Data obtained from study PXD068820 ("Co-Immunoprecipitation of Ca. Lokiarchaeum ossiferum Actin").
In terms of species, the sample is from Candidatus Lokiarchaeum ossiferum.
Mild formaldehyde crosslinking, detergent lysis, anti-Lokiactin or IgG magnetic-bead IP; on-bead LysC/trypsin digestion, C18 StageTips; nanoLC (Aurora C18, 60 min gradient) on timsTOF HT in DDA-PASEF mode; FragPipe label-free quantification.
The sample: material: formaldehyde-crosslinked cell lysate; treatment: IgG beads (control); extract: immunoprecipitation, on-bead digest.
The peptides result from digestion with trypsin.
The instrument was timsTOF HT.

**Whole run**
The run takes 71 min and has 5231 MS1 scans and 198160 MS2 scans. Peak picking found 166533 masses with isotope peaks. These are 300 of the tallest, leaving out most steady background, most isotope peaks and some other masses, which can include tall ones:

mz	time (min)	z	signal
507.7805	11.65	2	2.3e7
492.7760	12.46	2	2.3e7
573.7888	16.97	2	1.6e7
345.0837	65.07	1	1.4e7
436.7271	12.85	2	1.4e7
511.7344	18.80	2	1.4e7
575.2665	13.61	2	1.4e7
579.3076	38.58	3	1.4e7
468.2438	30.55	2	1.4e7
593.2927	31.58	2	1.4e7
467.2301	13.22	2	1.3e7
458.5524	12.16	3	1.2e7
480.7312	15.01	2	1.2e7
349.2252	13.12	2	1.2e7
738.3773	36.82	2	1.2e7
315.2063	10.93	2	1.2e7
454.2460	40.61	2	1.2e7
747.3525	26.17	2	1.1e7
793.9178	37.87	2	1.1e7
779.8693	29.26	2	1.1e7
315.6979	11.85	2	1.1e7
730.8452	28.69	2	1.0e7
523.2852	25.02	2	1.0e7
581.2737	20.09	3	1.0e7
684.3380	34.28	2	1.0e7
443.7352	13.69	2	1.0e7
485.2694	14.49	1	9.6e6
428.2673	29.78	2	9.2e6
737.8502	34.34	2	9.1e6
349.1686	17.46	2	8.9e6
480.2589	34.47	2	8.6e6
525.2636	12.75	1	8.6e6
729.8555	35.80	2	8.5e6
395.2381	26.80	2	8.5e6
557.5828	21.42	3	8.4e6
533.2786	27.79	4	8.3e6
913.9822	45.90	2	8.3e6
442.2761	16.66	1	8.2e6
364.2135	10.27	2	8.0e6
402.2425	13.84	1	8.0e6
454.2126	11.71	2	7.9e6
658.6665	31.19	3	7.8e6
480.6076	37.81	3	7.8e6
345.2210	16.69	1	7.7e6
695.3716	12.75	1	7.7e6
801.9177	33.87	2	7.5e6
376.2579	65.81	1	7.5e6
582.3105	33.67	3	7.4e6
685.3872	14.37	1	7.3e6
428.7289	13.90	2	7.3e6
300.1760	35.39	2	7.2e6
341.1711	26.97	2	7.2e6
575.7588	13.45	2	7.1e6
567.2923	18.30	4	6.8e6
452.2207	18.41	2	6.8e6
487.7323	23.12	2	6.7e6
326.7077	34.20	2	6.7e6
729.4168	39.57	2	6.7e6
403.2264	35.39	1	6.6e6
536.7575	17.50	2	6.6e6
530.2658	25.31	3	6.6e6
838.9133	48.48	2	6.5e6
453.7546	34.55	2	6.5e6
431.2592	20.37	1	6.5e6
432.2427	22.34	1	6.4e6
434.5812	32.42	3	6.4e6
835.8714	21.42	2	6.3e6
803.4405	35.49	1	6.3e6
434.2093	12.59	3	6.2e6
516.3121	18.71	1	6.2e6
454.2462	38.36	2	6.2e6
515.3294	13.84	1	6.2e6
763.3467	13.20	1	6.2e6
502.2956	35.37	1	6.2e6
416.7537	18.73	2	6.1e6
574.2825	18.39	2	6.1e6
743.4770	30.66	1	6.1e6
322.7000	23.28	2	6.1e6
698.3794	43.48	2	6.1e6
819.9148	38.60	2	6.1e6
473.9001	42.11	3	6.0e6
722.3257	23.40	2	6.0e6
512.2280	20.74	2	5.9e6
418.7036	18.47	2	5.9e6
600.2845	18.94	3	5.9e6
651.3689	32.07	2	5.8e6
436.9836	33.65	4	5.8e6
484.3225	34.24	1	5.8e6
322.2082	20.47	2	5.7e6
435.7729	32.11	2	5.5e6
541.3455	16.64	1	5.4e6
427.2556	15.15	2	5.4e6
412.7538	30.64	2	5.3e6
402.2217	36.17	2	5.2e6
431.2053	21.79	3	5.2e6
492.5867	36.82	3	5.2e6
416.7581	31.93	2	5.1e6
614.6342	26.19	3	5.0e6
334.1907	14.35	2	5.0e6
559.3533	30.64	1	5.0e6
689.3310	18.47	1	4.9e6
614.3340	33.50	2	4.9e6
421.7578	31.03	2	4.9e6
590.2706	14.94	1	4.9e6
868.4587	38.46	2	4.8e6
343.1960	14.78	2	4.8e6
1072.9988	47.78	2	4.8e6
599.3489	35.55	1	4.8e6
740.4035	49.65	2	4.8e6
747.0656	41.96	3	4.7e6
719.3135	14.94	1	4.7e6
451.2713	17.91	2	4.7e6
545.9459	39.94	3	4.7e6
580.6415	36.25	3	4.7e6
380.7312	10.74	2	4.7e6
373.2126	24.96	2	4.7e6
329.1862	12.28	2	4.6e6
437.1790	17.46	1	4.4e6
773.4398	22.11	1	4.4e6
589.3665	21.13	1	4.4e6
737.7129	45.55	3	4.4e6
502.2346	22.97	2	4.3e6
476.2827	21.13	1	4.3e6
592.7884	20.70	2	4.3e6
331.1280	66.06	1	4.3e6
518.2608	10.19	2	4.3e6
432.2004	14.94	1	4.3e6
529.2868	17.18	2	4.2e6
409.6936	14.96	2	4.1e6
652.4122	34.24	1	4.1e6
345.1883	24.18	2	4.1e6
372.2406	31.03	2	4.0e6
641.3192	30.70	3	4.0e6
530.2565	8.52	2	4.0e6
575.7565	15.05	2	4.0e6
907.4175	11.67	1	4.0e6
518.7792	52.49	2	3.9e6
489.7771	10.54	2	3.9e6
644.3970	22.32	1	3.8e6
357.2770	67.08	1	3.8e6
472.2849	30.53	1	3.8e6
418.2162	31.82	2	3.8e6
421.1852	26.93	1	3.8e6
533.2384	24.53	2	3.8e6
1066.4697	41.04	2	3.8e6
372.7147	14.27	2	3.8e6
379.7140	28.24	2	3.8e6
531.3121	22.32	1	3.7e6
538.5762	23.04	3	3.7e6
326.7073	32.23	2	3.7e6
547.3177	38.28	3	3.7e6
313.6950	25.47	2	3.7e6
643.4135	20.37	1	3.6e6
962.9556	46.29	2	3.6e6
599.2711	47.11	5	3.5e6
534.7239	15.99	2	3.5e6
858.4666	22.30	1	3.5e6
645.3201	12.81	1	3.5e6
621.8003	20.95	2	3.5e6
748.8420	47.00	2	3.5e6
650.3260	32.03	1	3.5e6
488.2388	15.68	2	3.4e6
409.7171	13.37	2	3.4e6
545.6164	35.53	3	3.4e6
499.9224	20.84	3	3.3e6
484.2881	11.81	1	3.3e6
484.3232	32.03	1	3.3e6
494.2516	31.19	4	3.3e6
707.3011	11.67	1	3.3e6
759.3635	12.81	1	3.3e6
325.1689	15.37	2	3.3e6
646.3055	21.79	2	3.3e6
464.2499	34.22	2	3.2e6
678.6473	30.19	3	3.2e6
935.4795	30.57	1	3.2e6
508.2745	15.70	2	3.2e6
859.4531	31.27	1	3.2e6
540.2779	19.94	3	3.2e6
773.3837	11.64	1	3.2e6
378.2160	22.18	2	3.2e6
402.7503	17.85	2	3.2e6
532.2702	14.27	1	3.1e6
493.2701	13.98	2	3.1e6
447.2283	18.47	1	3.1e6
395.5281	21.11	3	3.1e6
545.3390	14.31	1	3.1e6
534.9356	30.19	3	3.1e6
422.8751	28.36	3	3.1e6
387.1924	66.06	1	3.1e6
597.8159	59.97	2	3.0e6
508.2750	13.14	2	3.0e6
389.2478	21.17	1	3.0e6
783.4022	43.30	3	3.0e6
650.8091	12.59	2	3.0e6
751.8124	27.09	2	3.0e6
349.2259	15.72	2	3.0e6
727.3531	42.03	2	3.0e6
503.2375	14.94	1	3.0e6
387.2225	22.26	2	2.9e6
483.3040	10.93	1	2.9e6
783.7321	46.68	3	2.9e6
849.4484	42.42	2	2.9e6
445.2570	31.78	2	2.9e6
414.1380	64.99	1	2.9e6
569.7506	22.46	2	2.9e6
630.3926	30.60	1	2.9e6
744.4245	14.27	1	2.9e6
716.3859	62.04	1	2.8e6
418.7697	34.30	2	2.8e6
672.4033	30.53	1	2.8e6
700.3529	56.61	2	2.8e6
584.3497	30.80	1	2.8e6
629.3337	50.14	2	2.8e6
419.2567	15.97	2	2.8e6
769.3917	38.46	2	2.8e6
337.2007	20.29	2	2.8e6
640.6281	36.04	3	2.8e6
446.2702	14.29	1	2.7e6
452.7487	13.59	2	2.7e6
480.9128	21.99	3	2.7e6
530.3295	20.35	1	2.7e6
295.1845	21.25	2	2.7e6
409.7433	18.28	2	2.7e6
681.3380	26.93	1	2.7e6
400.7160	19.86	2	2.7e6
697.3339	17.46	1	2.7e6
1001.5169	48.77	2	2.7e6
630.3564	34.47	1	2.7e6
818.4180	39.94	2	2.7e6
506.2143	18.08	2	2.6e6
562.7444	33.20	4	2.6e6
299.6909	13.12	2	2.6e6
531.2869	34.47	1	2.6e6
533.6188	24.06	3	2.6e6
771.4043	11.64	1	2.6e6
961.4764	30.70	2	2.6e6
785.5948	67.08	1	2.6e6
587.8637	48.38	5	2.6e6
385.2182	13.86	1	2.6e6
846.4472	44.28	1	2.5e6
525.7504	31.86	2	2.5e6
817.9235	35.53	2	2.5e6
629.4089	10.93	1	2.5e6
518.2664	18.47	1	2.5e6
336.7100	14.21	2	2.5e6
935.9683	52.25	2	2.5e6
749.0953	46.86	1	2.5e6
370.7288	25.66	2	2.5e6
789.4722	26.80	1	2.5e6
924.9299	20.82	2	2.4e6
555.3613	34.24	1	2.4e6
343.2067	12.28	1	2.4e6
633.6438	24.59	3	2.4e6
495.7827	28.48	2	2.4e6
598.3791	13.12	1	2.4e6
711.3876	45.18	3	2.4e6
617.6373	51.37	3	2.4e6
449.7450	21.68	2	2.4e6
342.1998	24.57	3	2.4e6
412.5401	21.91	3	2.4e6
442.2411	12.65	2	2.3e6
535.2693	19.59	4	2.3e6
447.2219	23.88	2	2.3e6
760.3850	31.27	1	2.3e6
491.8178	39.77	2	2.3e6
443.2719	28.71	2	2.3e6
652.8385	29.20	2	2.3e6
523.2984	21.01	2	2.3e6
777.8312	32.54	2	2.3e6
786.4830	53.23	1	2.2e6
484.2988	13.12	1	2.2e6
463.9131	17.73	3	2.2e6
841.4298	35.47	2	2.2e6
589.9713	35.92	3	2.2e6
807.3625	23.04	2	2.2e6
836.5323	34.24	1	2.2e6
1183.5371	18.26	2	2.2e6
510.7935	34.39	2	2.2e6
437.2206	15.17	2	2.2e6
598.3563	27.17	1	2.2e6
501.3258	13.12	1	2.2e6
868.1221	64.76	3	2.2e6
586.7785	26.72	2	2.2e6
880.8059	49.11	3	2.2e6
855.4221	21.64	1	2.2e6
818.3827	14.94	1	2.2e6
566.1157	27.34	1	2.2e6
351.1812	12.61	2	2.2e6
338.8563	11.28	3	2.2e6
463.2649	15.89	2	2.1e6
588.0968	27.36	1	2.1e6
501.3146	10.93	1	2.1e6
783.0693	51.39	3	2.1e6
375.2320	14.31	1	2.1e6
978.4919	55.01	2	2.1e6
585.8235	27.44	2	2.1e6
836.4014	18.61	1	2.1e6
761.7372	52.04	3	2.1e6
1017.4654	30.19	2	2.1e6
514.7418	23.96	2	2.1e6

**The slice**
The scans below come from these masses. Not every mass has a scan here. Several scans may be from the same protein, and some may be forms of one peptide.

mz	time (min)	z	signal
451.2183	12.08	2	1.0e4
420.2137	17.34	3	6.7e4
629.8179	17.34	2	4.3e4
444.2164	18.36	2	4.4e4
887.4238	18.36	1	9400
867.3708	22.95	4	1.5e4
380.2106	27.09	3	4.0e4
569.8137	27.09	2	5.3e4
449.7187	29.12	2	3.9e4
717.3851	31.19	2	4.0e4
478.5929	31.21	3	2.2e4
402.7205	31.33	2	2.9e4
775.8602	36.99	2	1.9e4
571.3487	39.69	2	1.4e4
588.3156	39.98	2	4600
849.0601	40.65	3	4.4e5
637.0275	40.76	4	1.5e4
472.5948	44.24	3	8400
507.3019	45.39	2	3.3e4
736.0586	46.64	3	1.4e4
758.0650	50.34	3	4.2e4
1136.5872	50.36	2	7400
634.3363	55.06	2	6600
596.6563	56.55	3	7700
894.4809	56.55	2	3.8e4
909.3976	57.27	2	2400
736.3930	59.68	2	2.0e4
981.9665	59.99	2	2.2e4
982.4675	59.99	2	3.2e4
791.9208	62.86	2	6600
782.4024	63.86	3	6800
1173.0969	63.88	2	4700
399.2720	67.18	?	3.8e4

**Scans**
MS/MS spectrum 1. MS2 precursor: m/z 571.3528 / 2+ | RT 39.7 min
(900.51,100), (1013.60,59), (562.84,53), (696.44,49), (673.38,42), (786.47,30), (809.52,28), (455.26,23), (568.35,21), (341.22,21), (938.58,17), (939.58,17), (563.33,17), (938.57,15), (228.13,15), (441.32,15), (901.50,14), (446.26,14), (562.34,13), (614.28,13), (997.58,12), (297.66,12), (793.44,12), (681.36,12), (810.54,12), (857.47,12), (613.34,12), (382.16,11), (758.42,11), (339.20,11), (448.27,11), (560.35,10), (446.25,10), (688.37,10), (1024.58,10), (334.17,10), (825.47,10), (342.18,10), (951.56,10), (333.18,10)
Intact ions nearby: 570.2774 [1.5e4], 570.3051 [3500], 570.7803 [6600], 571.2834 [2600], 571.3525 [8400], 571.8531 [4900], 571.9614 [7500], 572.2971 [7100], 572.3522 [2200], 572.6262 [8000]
Sequence: KLNINILEGK, very high
What each peak is: 333.18 y3+, 339.20 b3-NH3+, 341.22 LNI internal, 342.18 NIN internal, 446.26 y4+, 455.26 LNIN internal, 562.34 parent-H2O++, 562.84 parent-NH3++, 673.38 y6+, 696.44 b6+, 786.47 y7+, 809.52 b7+, 900.51 y8+, 938.57 b8+, 1013.60 y9+

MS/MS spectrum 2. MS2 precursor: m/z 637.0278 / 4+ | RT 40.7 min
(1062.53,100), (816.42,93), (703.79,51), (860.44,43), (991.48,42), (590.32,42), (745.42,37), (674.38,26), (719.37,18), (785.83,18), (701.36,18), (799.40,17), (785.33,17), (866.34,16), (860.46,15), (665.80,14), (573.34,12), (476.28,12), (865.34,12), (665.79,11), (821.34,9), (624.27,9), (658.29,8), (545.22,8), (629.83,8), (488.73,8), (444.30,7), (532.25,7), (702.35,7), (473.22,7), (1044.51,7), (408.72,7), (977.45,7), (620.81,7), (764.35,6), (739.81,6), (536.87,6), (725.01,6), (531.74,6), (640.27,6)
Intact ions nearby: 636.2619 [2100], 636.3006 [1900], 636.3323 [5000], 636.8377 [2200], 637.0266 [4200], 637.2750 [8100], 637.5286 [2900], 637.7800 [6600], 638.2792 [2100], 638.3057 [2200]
Sequence: TGKPTC[Carbamidomethyl]HFC[Carbamidomethyl]WMYC[Carbamidomethyl]PENTVTR, high
What each peak is: 408.72 y7++, 476.28 y4+, 488.73 y8++, 545.22 b9++, 590.32 y5+, 701.36 y6-H2O+, 702.35 y6-NH3+, 703.79 b11++, 719.37 y6+, 764.35 b7-H2O+, 785.33 b12++, 785.83 b12++ isotope, 799.40 y7-NH3+, 816.42 y7+, 865.34 b13++

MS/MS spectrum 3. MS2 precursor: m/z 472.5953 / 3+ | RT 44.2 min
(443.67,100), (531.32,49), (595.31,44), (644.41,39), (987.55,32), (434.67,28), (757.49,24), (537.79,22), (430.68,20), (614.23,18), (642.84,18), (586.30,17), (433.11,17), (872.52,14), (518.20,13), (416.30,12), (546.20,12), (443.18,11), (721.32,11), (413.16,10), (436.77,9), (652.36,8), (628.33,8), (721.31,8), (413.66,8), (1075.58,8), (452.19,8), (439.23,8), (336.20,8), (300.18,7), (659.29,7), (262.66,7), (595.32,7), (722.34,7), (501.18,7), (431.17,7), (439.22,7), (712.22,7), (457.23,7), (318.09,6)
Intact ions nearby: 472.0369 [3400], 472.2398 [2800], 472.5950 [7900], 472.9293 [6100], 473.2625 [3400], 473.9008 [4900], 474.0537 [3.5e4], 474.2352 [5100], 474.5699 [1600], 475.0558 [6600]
Sequence: ILDSDDLLDIKR, very high
What each peak is: 416.30 y3+, 436.77 y7++, 457.23 DDLL internal, 531.32 y4+, 537.79 y9++, 586.30 y10-H2O++, 595.31 y10++, 642.84 y11-H2O++, 644.41 y5+, 659.29 b6+, 757.49 y6+, 872.52 y7+, 987.55 y8+

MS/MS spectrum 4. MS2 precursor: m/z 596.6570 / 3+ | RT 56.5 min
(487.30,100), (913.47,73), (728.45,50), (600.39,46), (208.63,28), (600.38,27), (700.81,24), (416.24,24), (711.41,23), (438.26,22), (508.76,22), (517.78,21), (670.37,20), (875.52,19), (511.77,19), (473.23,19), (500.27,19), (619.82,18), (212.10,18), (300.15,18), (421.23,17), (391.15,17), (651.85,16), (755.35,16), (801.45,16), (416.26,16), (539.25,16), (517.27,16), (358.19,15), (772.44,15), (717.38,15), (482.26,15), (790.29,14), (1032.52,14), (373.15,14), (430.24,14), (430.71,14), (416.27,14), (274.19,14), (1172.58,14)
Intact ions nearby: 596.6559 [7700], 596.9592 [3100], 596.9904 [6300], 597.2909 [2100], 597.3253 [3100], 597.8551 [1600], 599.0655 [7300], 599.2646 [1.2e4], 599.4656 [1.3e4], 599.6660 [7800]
Sequence: VTEGLGLENFQIALQR, high
What each peak is: 208.63 y3++, 416.26 y3+, 438.26 y7++, 482.26 b5-H2O+, 487.30 y4+, 500.27 b5+, 600.38 y5+, 670.37 b7+, 711.41 y6-NH3+, 728.45 y6+, 875.52 y7+, 913.47 b9+

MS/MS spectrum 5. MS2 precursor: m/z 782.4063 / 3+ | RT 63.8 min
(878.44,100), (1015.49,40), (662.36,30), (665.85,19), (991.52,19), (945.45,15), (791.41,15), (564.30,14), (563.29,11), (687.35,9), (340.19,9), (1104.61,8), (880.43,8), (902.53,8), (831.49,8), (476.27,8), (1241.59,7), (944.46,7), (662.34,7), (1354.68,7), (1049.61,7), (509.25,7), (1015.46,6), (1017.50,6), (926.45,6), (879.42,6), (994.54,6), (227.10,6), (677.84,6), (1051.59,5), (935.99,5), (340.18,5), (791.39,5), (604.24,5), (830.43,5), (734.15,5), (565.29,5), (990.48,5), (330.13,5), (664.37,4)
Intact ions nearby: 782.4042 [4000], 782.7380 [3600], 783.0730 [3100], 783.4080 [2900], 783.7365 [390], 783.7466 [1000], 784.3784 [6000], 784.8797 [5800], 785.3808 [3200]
Sequence: IVGASC[Carbamidomethyl]VGEAAPELISEVSVAMR, high
What each peak is: 340.19 PEL internal, 476.27 y4+, 563.29 y5+, 662.36 y6+, 665.85 y12++, 687.35 b7+, 791.41 y7+, 878.44 y8+, 926.45 b10-H2O+, 944.46 b10+, 991.52 y9+, 1015.49 b11+, 1104.61 y10+, 1241.59 b13+, 1354.68 b14+

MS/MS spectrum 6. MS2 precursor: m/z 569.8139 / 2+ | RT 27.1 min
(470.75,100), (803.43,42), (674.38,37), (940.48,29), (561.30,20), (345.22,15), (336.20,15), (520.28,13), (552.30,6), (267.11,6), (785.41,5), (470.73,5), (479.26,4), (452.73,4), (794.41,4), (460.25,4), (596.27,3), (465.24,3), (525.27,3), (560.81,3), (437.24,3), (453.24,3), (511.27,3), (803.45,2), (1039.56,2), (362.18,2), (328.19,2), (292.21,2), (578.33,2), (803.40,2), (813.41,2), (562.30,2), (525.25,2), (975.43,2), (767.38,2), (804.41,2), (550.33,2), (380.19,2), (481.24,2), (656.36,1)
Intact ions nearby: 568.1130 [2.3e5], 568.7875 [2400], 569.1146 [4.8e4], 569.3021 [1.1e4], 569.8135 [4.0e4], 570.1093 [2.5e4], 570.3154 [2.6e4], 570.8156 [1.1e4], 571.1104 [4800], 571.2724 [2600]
Sequence: VVHELTDGIR, very high
What each peak is: 328.19 y3-NH3+, 336.20 b3+, 345.22 y3+, 460.25 y4+, 465.24 b4+, 470.75 y8++, 479.26 VHEL internal, 481.24 HELT internal, 511.27 y9-H2O++, 520.28 y9++, 550.33 a5+, 560.81 parent-H2O++, 561.30 y5+, 578.33 b5+, 656.36 y6-H2O+, 674.38 y6+, 785.41 y7-H2O+, 794.41 b7+, 803.43 y7+, 940.48 y8+, 1039.56 y9+

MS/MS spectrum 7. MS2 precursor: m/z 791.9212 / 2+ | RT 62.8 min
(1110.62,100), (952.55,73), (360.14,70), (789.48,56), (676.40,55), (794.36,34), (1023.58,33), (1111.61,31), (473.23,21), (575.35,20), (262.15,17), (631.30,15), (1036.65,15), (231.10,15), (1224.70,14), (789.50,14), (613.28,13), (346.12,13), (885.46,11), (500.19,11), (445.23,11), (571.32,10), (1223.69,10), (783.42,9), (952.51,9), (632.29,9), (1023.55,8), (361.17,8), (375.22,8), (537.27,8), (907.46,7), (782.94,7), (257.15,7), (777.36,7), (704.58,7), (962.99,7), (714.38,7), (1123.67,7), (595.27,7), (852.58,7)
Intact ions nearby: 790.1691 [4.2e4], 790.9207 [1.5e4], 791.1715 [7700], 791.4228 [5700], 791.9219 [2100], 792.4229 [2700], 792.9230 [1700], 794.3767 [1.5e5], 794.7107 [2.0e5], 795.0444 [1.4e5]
Sequence: TEEISAYITSLISR, very high
What each peak is: 231.10 b2+, 262.15 y2+, 360.14 b3+, 473.23 b4+, 575.35 y5+, 613.28 b6-H2O+, 631.30 b6+, 676.40 y6+, 783.42 parent-NH3++, 789.48 y7+, 794.36 b7+, 907.46 b8+, 952.55 y8+, 1023.58 y9+, 1110.62 y10+, 1223.69 y11+, 1224.70 y11+ isotope

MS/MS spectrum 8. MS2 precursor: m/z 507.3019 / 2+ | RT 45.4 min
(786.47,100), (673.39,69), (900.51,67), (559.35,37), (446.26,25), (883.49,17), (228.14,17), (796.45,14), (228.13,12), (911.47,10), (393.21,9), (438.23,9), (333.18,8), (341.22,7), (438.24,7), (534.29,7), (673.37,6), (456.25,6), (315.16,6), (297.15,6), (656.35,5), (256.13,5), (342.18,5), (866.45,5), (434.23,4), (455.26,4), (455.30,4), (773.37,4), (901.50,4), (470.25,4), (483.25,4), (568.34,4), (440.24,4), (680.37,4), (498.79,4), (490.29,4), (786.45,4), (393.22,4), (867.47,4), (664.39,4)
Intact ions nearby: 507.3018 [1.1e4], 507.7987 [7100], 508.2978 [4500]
Compared with scan 1, this peptide measures about 128.10 Da lighter. Recurring here: scan 1's y3+, y4+, y6+, y7+ and y8+. Moved by the same mass: scan 1's b6+ to 568.34 (b5+ here).
Sequence: LNINILEGK, very high
What each peak is: 228.14 b2+, 315.16 y3-H2O+, 333.18 y3+, 341.22 b3+, 342.18 NIN internal, 438.23 b4-NH3+, 446.26 y4+, 455.26 b4+, 498.79 parent-NH3++, 559.35 y5+, 568.34 b5+, 656.35 y6-NH3+, 673.39 y6+, 786.47 y7+, 883.49 y8-NH3+, 900.51 y8+

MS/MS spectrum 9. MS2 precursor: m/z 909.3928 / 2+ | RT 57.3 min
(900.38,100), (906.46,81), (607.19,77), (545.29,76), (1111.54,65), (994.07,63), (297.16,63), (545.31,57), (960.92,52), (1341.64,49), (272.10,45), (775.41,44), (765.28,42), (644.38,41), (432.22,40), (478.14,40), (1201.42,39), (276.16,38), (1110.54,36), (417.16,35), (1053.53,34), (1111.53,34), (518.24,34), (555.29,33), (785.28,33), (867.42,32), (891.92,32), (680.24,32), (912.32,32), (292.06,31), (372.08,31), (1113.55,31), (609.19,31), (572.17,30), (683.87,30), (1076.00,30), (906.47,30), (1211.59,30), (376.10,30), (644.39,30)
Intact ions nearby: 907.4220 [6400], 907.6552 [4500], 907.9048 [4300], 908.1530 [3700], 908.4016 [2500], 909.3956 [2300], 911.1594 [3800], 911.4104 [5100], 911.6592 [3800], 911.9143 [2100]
Sequence: C[Carbamidomethyl]MGEETGFMMVIADAR, very high
What each peak is: 417.16 GEET internal, 432.22 y4+, 478.14 b4+, 545.31 y5+, 607.19 b5+, 644.38 y6+, 775.41 y7+, 900.38 parent-H2O++, 906.46 y8+, 912.32 b8+, 1053.53 y9+, 1110.54 y10+, 1211.59 y11+

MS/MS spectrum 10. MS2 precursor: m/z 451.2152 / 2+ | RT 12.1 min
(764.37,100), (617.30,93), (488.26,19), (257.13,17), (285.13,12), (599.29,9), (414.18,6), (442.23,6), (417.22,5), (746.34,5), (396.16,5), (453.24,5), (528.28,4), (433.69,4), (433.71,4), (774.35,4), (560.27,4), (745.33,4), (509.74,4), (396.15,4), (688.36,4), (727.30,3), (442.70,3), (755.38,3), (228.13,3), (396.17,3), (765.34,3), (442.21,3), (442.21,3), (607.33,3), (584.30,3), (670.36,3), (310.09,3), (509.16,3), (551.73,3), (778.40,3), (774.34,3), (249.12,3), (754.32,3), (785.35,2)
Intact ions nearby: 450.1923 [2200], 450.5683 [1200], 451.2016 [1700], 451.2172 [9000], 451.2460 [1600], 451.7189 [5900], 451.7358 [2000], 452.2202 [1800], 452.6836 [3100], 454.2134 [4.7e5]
Sequence: no confident match

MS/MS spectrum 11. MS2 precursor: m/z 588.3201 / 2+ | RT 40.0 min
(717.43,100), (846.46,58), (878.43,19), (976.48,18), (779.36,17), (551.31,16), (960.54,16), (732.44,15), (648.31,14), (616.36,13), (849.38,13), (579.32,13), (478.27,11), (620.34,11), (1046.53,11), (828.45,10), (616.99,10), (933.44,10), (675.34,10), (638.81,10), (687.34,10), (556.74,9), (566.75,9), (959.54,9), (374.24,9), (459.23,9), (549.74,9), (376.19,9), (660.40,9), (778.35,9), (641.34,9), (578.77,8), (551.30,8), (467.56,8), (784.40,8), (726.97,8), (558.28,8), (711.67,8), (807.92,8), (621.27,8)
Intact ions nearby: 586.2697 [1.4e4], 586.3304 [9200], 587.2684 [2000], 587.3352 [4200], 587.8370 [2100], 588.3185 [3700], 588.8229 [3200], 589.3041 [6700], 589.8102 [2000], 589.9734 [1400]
Sequence: TDIEGATSILR, high
What each peak is: 579.32 parent-H2O++, 660.40 y6+, 717.43 y7+, 828.45 y8-H2O+, 846.46 y8+, 959.54 y9+

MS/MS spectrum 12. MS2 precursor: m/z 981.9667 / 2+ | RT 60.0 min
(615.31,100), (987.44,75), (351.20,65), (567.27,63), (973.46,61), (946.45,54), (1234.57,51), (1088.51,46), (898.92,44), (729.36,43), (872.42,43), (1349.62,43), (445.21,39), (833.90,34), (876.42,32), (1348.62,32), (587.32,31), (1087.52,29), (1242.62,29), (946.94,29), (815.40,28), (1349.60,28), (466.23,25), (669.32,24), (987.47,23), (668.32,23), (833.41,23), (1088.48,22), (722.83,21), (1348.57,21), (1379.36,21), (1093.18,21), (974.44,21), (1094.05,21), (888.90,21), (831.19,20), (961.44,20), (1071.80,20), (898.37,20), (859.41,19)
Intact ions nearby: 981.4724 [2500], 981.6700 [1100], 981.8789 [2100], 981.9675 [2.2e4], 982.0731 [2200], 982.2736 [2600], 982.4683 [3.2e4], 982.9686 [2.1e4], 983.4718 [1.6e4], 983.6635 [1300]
Sequence: APEFGINFTNGFTTDFGK, very high
What each peak is: 351.20 y3+, 445.21 b4+, 466.23 y4+, 567.27 y5+, 587.32 a6+, 615.31 b6+, 668.32 y6+, 729.36 b7+, 815.40 y7+, 833.41 y15++, 859.41 b8-NH3+, 872.42 y8+, 876.42 b8+, 946.45 y17++, 973.46 parent-NH3++, 1087.52 y10+, 1234.57 y11+, 1348.62 y12+, 1349.62 y12+ isotope

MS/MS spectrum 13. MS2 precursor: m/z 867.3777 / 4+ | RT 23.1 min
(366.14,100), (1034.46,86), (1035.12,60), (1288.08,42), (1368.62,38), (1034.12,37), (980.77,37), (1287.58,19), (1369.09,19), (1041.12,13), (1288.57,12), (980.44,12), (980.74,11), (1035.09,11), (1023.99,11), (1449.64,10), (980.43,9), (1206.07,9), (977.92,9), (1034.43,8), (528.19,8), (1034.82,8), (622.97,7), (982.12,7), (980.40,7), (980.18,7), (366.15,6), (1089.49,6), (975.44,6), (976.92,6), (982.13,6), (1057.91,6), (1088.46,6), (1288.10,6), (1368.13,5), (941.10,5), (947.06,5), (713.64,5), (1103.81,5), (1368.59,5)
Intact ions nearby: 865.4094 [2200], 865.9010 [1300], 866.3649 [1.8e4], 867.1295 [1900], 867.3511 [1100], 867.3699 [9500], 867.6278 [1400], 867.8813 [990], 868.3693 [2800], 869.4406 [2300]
Sequence: no confident match

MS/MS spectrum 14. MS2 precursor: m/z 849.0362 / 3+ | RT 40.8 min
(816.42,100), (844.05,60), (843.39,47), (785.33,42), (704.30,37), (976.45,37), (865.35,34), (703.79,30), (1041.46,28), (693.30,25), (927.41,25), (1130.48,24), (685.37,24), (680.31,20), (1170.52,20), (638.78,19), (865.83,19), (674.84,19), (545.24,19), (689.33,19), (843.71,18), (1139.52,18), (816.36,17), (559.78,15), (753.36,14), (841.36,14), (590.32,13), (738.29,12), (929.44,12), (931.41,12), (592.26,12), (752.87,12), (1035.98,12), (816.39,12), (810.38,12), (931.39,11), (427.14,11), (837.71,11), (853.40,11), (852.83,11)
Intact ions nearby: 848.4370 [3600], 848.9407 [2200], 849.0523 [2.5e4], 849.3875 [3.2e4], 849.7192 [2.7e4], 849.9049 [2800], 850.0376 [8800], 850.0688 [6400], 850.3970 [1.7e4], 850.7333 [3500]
The same neutral mass as scan 2, in a different charge state and at about the same time. Shared peaks include that scan's b9++, b11++, b12++, b13++, y5+ and y7+.
Sequence: TGKPTC[Carbamidomethyl]HFC[Carbamidomethyl]WMYC[Carbamidomethyl]PENTVTR, high
What each peak is: 545.24 b9++, 590.32 y5+, 703.79 b11++, 704.30 b11++ isotope, 785.33 b12++, 816.42 y7+, 865.35 b13++, 929.44 b8+, 976.45 y8+, 1139.52 y9+

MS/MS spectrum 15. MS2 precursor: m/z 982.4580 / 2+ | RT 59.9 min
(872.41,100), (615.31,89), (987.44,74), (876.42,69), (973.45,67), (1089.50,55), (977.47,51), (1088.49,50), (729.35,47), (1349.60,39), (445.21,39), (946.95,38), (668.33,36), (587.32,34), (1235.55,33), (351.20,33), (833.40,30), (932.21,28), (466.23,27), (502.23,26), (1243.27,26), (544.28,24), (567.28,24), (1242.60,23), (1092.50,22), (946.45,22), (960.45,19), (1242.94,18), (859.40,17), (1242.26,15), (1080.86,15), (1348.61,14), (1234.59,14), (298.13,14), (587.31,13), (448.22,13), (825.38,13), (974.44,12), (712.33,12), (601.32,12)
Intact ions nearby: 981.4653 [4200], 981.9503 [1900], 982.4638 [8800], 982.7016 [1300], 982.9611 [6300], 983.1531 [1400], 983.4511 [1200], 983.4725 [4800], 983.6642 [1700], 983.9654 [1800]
Relative to scan 12, this peptide measures about 0.98 Da heavier. Shared peaks include scan 12's b6+, b7+, b8+, y3+, y4+, y5+, y6+ and y8+. Shifted by that mass, divided by the ion's charge: that scan's y10+ to 1088.49, y11+ to 1235.55, y12+ to 1349.60, y17++ to 946.95.
Sequence: APEFGINFTN[Deamidated]GFTTDFGK, very high
What each peak is: 351.20 y3+, 445.21 b4+, 448.22 y4-H2O+, 466.23 y4+, 502.23 b5+, 544.28 PEFGI internal, 567.28 y5+, 587.32 a6+, 615.31 b6+, 668.33 y6+, 712.33 b7-NH3+, 729.35 b7+, 825.38 y15-NH3++, 859.40 b8-NH3+, 872.41 y8+, 876.42 b8+, 946.95 y17++, 960.45 b9-NH3+, 973.45 parent-H2O++, 977.47 b9+, 987.44 y9+, 1088.49 y10+, 1089.50 y10+ isotope, 1092.50 b10+, 1235.55 y11+, 1349.60 y12+

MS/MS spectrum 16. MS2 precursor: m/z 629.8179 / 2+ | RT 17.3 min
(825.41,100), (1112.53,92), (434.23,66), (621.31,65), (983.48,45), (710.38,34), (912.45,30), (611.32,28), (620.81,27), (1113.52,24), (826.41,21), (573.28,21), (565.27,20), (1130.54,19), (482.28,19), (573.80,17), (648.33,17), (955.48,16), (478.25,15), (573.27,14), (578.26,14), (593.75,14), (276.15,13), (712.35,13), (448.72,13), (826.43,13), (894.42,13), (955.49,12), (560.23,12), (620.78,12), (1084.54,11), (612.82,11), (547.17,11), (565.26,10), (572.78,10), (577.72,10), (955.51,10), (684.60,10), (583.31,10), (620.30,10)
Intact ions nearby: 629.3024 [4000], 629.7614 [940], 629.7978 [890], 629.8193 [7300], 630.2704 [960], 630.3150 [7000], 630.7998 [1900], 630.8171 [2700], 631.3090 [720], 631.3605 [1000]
Sequence: IPRDEVDSAEK, very high
What each peak is: 276.15 y2+, 434.23 y4+, 482.28 b4+, 573.27 y10++, 611.32 b5+, 620.81 parent-H2O++, 621.31 parent-NH3++, 648.33 y6+, 710.38 b6+, 825.41 b7+, 894.42 b8-H2O+, 912.45 b8+, 955.49 a9+, 983.48 b9+, 1084.54 a10+, 1112.53 b10+

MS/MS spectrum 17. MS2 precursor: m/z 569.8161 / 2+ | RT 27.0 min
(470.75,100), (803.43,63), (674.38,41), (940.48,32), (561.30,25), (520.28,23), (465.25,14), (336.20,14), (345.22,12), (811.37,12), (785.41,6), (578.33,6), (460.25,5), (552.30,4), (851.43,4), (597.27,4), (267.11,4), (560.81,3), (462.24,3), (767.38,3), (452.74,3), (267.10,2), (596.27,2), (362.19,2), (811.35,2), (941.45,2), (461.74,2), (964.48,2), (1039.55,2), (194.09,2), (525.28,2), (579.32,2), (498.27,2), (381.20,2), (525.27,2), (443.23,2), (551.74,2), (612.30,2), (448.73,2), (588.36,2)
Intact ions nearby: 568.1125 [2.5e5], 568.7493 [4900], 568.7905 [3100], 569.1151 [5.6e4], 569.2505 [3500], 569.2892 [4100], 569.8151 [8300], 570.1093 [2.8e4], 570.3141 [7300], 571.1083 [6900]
Same precursor as scan 6 and at about the same time. Recurring here: that scan's y4+, y5+, y6+, y7+, y8+, y8++, y9+ and y9++.
Sequence: VVHELTDGIR, very high
What each peak is: 336.20 b3+, 345.22 y3+, 443.23 y4-NH3+, 460.25 y4+, 461.74 y8-H2O++, 465.25 b4+, 470.75 y8++, 520.28 y9++, 560.81 parent-H2O++, 561.30 y5+, 578.33 b5+, 674.38 y6+, 785.41 y7-H2O+, 803.43 y7+, 851.43 b8+, 940.48 y8+, 1039.55 y9+

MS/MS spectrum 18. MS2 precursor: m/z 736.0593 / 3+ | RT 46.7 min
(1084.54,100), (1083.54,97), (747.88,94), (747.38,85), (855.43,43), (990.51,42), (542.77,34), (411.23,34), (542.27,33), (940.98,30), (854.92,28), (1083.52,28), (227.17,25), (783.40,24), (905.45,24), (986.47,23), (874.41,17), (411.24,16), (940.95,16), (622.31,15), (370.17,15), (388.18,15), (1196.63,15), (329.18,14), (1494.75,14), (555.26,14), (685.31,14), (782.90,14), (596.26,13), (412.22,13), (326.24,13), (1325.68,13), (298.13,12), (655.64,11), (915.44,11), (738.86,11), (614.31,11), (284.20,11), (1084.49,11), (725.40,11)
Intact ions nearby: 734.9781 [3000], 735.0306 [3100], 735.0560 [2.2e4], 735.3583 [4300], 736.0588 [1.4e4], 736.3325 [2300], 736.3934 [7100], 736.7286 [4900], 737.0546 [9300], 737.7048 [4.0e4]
Sequence: IIVATGSAPAEIPAFNVDHQR, very high
What each peak is: 227.17 b2+, 284.20 IVA internal, 326.24 b3+, 411.23 PAEI internal, 542.27 y9++, 542.77 y9++ isotope, 555.26 y4+, 738.86 y13-NH3++, 747.38 y13++, 747.88 y13++ isotope, 782.90 y14++, 854.92 y16++, 855.43 y16++ isotope, 905.45 y17++, 915.44 y7+, 940.98 y18++, 986.47 y8+, 990.51 y19++, 1083.54 y9+, 1084.54 y9+ isotope, 1196.63 y10+, 1325.68 y11+

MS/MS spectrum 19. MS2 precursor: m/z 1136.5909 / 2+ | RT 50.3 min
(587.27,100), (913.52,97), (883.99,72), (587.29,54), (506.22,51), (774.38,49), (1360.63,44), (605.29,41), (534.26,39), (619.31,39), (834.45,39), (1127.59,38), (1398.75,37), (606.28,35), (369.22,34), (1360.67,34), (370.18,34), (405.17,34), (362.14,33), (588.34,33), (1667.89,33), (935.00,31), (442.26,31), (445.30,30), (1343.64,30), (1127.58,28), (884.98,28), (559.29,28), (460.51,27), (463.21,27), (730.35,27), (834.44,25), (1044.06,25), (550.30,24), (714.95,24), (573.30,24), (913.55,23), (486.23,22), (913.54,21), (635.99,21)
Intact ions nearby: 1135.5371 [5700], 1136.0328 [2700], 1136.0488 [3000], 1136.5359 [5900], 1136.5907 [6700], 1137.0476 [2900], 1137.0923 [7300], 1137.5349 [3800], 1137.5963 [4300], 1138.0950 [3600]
Sequence: ADFATVPATTFTHPNIGSVGLR, high
What each peak is: 369.22 ATVP internal, 405.17 b4+, 506.22 b5+, 587.29 b6-H2O+, 588.34 y6+, 605.29 b6+, 619.31 PATTFT internal, 834.45 y16++, 883.99 y17++, 1127.59 parent-H2O++, 1360.67 b13+, 1398.75 y13+, 1667.89 y16+

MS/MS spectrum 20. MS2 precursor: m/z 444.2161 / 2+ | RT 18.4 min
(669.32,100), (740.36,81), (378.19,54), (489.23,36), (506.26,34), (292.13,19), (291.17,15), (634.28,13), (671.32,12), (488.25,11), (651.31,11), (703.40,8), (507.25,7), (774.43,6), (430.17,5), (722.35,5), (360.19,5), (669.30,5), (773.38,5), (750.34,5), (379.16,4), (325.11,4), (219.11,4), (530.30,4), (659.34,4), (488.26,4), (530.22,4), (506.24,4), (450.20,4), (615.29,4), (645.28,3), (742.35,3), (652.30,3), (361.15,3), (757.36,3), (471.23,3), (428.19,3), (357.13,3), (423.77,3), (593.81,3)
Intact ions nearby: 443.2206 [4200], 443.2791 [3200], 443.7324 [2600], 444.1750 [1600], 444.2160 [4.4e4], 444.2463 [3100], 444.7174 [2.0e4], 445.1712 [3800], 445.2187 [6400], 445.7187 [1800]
Sequence: FAYQSSGK, very high
What each peak is: 219.11 b2+, 291.17 y3+, 360.19 y4-H2O+, 361.15 YQS-H2O internal, 378.19 y4+, 379.16 YQS internal, 450.20 AYQS internal, 488.25 y5-H2O+, 489.23 y5-NH3+, 506.26 y5+, 651.31 y6-H2O+, 652.30 y6-NH3+, 669.32 y6+, 722.35 y7-H2O+, 740.36 y7+

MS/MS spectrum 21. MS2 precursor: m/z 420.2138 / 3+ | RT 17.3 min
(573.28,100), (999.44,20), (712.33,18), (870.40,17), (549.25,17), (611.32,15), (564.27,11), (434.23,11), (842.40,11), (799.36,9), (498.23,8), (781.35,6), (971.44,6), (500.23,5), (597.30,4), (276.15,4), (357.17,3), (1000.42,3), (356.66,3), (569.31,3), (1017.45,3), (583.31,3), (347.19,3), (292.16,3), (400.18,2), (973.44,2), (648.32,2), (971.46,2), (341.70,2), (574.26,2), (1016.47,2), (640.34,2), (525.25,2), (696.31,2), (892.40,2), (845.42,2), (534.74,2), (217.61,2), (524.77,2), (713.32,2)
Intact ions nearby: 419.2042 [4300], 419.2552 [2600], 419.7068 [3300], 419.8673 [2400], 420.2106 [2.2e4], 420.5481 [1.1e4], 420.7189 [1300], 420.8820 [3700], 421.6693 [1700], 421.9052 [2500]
The same neutral mass as scan 16, at another charge and at about the same time. Recurring here: that scan's b5+, y2+, y4+, y6+ and y10++.
Sequence: IPRDEVDSAEK, very high
What each peak is: 217.61 y4++, 276.15 y2+, 347.19 y3+, 434.23 y4+, 498.23 PRDE internal, 549.25 y5+, 564.27 y10-H2O++, 573.28 y10++, 597.30 PRDEV internal, 611.32 b5+, 648.32 y6+, 712.33 PRDEVD internal, 892.40 y8+

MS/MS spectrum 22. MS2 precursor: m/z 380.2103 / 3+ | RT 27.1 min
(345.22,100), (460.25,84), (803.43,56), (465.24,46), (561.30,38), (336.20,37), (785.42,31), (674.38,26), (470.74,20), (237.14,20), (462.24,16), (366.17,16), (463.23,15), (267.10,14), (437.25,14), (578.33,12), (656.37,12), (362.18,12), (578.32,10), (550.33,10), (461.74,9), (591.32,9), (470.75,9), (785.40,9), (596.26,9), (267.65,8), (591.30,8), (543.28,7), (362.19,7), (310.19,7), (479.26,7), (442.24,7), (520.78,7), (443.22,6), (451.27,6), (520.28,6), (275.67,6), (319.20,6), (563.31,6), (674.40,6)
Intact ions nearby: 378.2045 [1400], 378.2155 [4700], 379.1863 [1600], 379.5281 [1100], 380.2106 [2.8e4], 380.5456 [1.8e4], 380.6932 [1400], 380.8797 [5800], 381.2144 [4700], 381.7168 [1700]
The same neutral mass as scan 6, at another charge and at about the same time. Recurring here: that scan's b5+, y3+, y4+, y5+, y6+, y7+, y8++ and y9++.
Sequence: VVHELTDGIR, very high
What each peak is: 237.14 VH internal, 336.20 b3+, 345.22 y3+, 437.25 a4+, 442.24 y4-H2O+, 443.22 y4-NH3+, 460.25 y4+, 461.74 y8-H2O++, 465.24 b4+, 470.74 y8++, 479.26 VHEL internal, 520.28 y9++, 520.78 y9++ isotope, 543.28 y5-H2O+, 550.33 a5+, 561.30 y5+, 578.33 b5+, 656.37 y6-H2O+, 674.38 y6+, 785.42 y7-H2O+, 803.43 y7+

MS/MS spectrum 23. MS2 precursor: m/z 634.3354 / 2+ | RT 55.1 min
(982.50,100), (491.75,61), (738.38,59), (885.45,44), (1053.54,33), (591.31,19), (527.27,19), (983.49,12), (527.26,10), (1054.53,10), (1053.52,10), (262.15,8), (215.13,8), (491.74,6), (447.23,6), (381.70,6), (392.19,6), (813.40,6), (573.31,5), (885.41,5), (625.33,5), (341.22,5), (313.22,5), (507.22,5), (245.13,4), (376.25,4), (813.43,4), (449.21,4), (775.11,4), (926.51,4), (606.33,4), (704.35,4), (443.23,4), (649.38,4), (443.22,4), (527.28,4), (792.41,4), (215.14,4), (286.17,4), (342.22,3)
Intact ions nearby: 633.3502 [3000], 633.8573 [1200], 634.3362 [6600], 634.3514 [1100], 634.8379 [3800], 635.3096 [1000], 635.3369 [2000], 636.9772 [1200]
Sequence: TLAPFFTDLSR, very high
What each peak is: 215.14 b2+, 245.13 y2-NH3+, 262.15 y2+, 286.17 b3+, 443.23 y7++, 491.75 y8++, 527.27 y9++, 573.31 y5-H2O+, 591.31 y5+, 625.33 parent-H2O++, 738.38 y6+, 885.45 y7+, 982.50 y8+, 1053.54 y9+

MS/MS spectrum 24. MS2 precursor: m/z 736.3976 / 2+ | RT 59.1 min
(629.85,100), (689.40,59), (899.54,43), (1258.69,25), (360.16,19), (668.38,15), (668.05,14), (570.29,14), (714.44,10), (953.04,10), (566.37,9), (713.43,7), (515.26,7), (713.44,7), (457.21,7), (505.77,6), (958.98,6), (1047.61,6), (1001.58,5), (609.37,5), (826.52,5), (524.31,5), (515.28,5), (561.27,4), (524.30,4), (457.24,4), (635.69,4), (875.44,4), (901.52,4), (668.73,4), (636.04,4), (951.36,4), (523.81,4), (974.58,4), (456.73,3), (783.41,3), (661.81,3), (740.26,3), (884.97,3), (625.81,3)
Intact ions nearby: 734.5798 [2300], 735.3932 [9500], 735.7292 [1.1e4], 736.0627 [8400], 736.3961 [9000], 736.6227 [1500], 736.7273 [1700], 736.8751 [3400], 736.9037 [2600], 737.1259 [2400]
Sequence: NVPDFPIPGIQFK, high
What each peak is: 360.16 PDF internal, 457.21 PDFP internal, 523.81 y9++, 570.29 PDFPI internal, 629.85 y11++, 689.40 y6+, 783.41 b7+, 899.54 y8+, 1258.69 y11+

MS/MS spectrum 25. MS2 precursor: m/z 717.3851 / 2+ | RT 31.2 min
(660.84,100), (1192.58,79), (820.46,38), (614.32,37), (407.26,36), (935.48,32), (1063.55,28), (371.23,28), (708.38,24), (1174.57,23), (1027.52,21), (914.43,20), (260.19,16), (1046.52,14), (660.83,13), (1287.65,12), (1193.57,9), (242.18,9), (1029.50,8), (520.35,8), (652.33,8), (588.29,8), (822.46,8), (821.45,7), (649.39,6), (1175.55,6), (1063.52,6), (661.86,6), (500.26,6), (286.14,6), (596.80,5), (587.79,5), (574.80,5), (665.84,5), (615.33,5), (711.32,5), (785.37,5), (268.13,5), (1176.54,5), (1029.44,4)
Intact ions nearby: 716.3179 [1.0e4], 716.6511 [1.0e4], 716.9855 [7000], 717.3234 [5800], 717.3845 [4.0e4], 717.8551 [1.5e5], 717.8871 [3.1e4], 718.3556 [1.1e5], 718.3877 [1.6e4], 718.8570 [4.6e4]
Sequence: IKEQDGNEIFIK, very high
What each peak is: 242.18 b2+, 260.19 y2+, 371.23 b3+, 407.26 y3+, 520.35 y4+, 587.79 b10++, 588.29 y10-NH3++, 596.80 y10++, 614.32 b5+, 649.39 y5+, 652.33 y11-NH3++, 660.84 y11++, 708.38 parent-H2O++, 785.37 b7+, 820.46 y7+, 914.43 b8+, 935.48 y8+, 1027.52 b9+, 1046.52 y9-NH3+, 1063.55 y9+, 1174.57 b10+, 1175.55 y10-NH3+, 1192.58 y10+, 1287.65 b11+

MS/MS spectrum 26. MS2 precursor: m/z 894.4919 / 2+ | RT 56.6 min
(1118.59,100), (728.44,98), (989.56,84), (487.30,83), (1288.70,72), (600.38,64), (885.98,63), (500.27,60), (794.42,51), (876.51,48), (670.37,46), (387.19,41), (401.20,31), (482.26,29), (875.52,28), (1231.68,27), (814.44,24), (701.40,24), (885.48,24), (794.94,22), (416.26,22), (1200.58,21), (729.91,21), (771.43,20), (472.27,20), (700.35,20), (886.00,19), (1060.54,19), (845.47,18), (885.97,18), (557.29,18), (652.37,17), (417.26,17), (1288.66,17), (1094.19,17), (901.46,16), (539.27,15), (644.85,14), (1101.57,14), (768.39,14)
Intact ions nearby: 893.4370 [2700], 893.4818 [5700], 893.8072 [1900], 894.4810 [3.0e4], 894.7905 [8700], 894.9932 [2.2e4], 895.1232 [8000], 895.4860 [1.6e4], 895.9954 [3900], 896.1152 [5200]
The same neutral mass as scan 4, at another charge and at about the same time. Recurring here: scan 4's b5+, b7+, y3+, y4+, y5+, y6+ and y7+.
Sequence: VTEGLGLENFQIALQR, very high
What each peak is: 387.19 b4+, 401.20 TEGL internal, 416.26 y3+, 472.27 a5+, 482.26 b5-H2O+, 487.30 y4+, 500.27 b5+, 539.27 b6-H2O+, 557.29 b6+, 600.38 y5+, 644.85 y11++, 652.37 b7-H2O+, 670.37 b7+, 701.40 y12++, 728.44 y6+, 729.91 y13++, 794.42 y14++, 875.52 y7+, 885.48 parent-H2O++, 885.97 parent-NH3++, 989.56 y8+, 1060.54 b10+, 1101.57 y9-NH3+, 1118.59 y9+, 1231.68 y10+, 1288.70 y11+

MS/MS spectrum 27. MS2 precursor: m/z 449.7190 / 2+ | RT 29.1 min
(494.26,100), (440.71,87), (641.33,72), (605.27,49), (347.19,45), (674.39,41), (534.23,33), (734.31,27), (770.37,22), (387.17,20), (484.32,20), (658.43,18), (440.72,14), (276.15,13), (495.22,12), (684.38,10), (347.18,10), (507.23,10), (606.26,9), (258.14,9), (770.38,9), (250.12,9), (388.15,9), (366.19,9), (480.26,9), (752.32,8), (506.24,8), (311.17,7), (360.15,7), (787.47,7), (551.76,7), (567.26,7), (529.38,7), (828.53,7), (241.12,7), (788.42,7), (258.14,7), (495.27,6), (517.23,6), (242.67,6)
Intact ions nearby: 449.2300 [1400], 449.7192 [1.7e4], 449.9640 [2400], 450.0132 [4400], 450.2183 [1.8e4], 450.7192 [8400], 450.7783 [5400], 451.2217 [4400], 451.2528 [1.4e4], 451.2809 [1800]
Sequence: QEFFAEK, very high
What each peak is: 258.14 y2-H2O+, 276.15 y2+, 347.19 y3+, 387.17 b3-H2O+, 388.15 b3-NH3+, 440.71 parent-H2O++, 494.26 y4+, 495.22 EFFA internal, 534.23 b4-H2O+, 605.27 b5-H2O+, 606.26 b5-NH3+, 641.33 y5+, 734.31 b6-H2O+, 752.32 b6+, 770.37 y6+

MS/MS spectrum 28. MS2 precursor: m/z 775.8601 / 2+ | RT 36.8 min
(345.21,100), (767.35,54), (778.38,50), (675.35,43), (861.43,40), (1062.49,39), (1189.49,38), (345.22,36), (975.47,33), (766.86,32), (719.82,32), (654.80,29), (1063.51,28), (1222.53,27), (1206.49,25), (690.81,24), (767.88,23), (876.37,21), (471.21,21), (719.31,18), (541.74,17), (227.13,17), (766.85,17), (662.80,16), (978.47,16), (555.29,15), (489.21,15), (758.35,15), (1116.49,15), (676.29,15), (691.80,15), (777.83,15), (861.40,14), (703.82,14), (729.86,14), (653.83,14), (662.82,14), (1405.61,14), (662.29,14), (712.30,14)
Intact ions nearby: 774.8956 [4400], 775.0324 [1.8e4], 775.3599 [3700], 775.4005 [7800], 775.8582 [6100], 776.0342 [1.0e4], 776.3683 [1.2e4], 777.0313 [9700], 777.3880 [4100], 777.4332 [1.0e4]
Sequence: LGGTC[Carbamidomethyl]SNWGC[Carbamidomethyl]IPTK, very high
What each peak is: 345.21 y3+, 471.21 b5-H2O+, 489.21 b5+, 662.29 y11++, 675.35 y6+, 690.81 y12++, 719.31 y13++, 766.85 parent-H2O++, 767.35 parent-NH3++, 861.43 y7+, 876.37 b8+, 975.47 y8+, 1062.49 y9+, 1189.49 b11-NH3+, 1206.49 b11+, 1222.53 y10+

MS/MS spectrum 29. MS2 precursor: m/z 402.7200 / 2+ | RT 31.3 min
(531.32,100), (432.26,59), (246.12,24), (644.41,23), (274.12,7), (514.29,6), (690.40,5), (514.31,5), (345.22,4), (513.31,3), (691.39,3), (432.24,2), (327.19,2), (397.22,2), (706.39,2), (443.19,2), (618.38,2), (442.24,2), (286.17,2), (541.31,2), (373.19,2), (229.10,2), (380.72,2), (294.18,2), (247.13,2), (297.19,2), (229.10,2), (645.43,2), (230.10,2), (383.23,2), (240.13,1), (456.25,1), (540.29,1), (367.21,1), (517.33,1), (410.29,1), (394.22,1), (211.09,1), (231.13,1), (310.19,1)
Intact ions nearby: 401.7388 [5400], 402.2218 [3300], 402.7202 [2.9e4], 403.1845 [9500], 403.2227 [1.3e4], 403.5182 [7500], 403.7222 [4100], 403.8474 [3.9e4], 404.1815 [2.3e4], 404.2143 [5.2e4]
Sequence: C[Carbamidomethyl]LVSIGR, very high
What each peak is: 246.12 a2+, 274.12 b2+, 345.22 y3+, 373.19 b3+, 432.26 y4+, 513.31 y5-H2O+, 514.29 y5-NH3+, 531.32 y5+, 644.41 y6+

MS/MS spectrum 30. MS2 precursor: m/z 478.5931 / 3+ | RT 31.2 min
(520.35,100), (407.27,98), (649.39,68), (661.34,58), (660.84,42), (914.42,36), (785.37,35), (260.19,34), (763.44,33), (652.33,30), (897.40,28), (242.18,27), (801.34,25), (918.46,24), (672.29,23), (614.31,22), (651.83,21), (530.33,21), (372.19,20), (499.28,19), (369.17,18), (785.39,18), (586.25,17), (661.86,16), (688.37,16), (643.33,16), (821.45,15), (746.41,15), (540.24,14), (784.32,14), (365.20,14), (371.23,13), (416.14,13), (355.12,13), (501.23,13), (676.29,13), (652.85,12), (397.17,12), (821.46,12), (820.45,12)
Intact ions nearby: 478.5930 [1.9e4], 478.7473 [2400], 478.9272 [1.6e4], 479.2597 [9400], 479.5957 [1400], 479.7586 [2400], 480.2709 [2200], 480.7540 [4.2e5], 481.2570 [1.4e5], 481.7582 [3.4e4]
Same neutral mass as scan 25, at another charge and at about the same time. The peaks in common include that scan's b7+, b8+, y2+, y3+, y4+, y5+, y7+ and y11++.
Sequence: IKEQDGNEIFIK, very high
What each peak is: 242.18 b2+, 260.19 y2+, 371.23 b3+, 407.27 y3+, 416.14 DGNE internal, 499.28 b4+, 501.23 KEQD internal, 520.35 y4+, 614.31 b5+, 649.39 y5+, 651.83 y11-H2O++, 652.33 y11-NH3++, 660.84 y11++, 661.34 y11++ isotope, 746.41 y6-NH3+, 763.44 y6+, 785.39 b7+, 820.45 y7+, 821.46 y7+ isotope, 897.40 b8-NH3+, 914.42 b8+, 918.46 y8-NH3+

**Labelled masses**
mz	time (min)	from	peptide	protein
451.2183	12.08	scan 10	not assigned	-
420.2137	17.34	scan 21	IPRDEVDSAEK	Dihydrolipoyl dehydrogenase (A0ABY6HN38)
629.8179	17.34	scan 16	IPRDEVDSAEK	Dihydrolipoyl dehydrogenase (A0ABY6HN38)
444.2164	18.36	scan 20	FAYQSSGK	Dihydrolipoyl dehydrogenase (A0ABY6HN38)
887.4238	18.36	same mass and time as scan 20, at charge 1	FAYQSSGK	Dihydrolipoyl dehydrogenase (A0ABY6HN38)
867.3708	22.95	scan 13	not assigned	-
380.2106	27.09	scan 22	VVHELTDGIR	Dihydrolipoyl dehydrogenase (A0ABY6HN38)
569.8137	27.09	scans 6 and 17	VVHELTDGIR	Dihydrolipoyl dehydrogenase (A0ABY6HN38)
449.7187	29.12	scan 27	QEFFAEK	Dihydrolipoyl dehydrogenase (A0ABY6HN38)
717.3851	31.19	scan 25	IKEQDGNEIFIK	Dihydrolipoyl dehydrogenase (A0ABY6HN38)
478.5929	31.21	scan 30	IKEQDGNEIFIK	Dihydrolipoyl dehydrogenase (A0ABY6HN38)
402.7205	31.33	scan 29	C[Carbamidomethyl]LVSIGR	Dihydrolipoyl dehydrogenase (A0ABY6HN38)
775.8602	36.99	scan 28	LGGTC[Carbamidomethyl]SNWGC[Carbamidomethyl]IPTK	Dihydrolipoyl dehydrogenase (A0ABY6HN38)
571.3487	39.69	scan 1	KLNINILEGK	Dihydrolipoyl dehydrogenase (A0ABY6HN38)
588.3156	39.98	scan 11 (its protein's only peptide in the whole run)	TDIEGATSILR	TIGR04255 family protein (A0ABY6HX96) (rests on one peptide)
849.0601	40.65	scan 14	TGKPTC[Carbamidomethyl]HFC[Carbamidomethyl]WMYC[Carbamidomethyl]PENTVTR	4Fe-4S ferredoxin-type domain-containing protein (A0ABY6HR70)
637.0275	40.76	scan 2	TGKPTC[Carbamidomethyl]HFC[Carbamidomethyl]WMYC[Carbamidomethyl]PENTVTR	4Fe-4S ferredoxin-type domain-containing protein (A0ABY6HR70)
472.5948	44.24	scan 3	ILDSDDLLDIKR	Dihydrolipoyl dehydrogenase (A0ABY6HN38)
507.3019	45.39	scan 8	LNINILEGK	Dihydrolipoyl dehydrogenase (A0ABY6HN38)
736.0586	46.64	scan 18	IIVATGSAPAEIPAFNVDHQR	Dihydrolipoyl dehydrogenase (A0ABY6HN38)
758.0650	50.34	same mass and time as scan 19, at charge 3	ADFATVPATTFTHPNIGSVGLR	Dihydrolipoyl dehydrogenase (A0ABY6HN38)
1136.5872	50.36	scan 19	ADFATVPATTFTHPNIGSVGLR	Dihydrolipoyl dehydrogenase (A0ABY6HN38)
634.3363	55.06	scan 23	TLAPFFTDLSR	CorA-like Mg2+ transporter protein (A0ABY6HTP0)
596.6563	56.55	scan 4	VTEGLGLENFQIALQR	Dihydrolipoyl dehydrogenase (A0ABY6HN38)
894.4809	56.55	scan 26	VTEGLGLENFQIALQR	Dihydrolipoyl dehydrogenase (A0ABY6HN38)
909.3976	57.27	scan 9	C[Carbamidomethyl]MGEETGFMMVIADAR	Dihydrolipoyl dehydrogenase (A0ABY6HN38)
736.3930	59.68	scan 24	NVPDFPIPGIQFK	apt
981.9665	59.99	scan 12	APEFGINFTNGFTTDFGK	Dihydrolipoyl dehydrogenase (A0ABY6HN38)
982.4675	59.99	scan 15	APEFGINFTN[Deamidated]GFTTDFGK	Dihydrolipoyl dehydrogenase (A0ABY6HN38)
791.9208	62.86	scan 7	TEEISAYITSLISR	Roadblock/LAMTOR2 domain-containing protein (A0ABY6I1V9)
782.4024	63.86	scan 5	IVGASC[Carbamidomethyl]VGEAAPELISEVSVAMR	Dihydrolipoyl dehydrogenase (A0ABY6HN38)
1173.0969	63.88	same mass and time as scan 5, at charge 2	IVGASC[Carbamidomethyl]VGEAAPELISEVSVAMR	Dihydrolipoyl dehydrogenase (A0ABY6HN38)
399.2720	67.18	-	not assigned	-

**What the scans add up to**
- Scans 1, 3, 4, 5, 6, 8, 9, 12, 15, 16, 17, 18, 19, 20, 21, 22, 25, 26, 27, 28, 29 and 30: 16 peptides of Dihydrolipoyl dehydrogenase (NEF87_001197, A0ABY6HN38). These scans cover residues 42-55, 71-88, 96-105, 135-146, 150-182, 241-250, 271-295, 298-313, 372-393, 409-416, 419-434 and 438-460 of its 501 residues.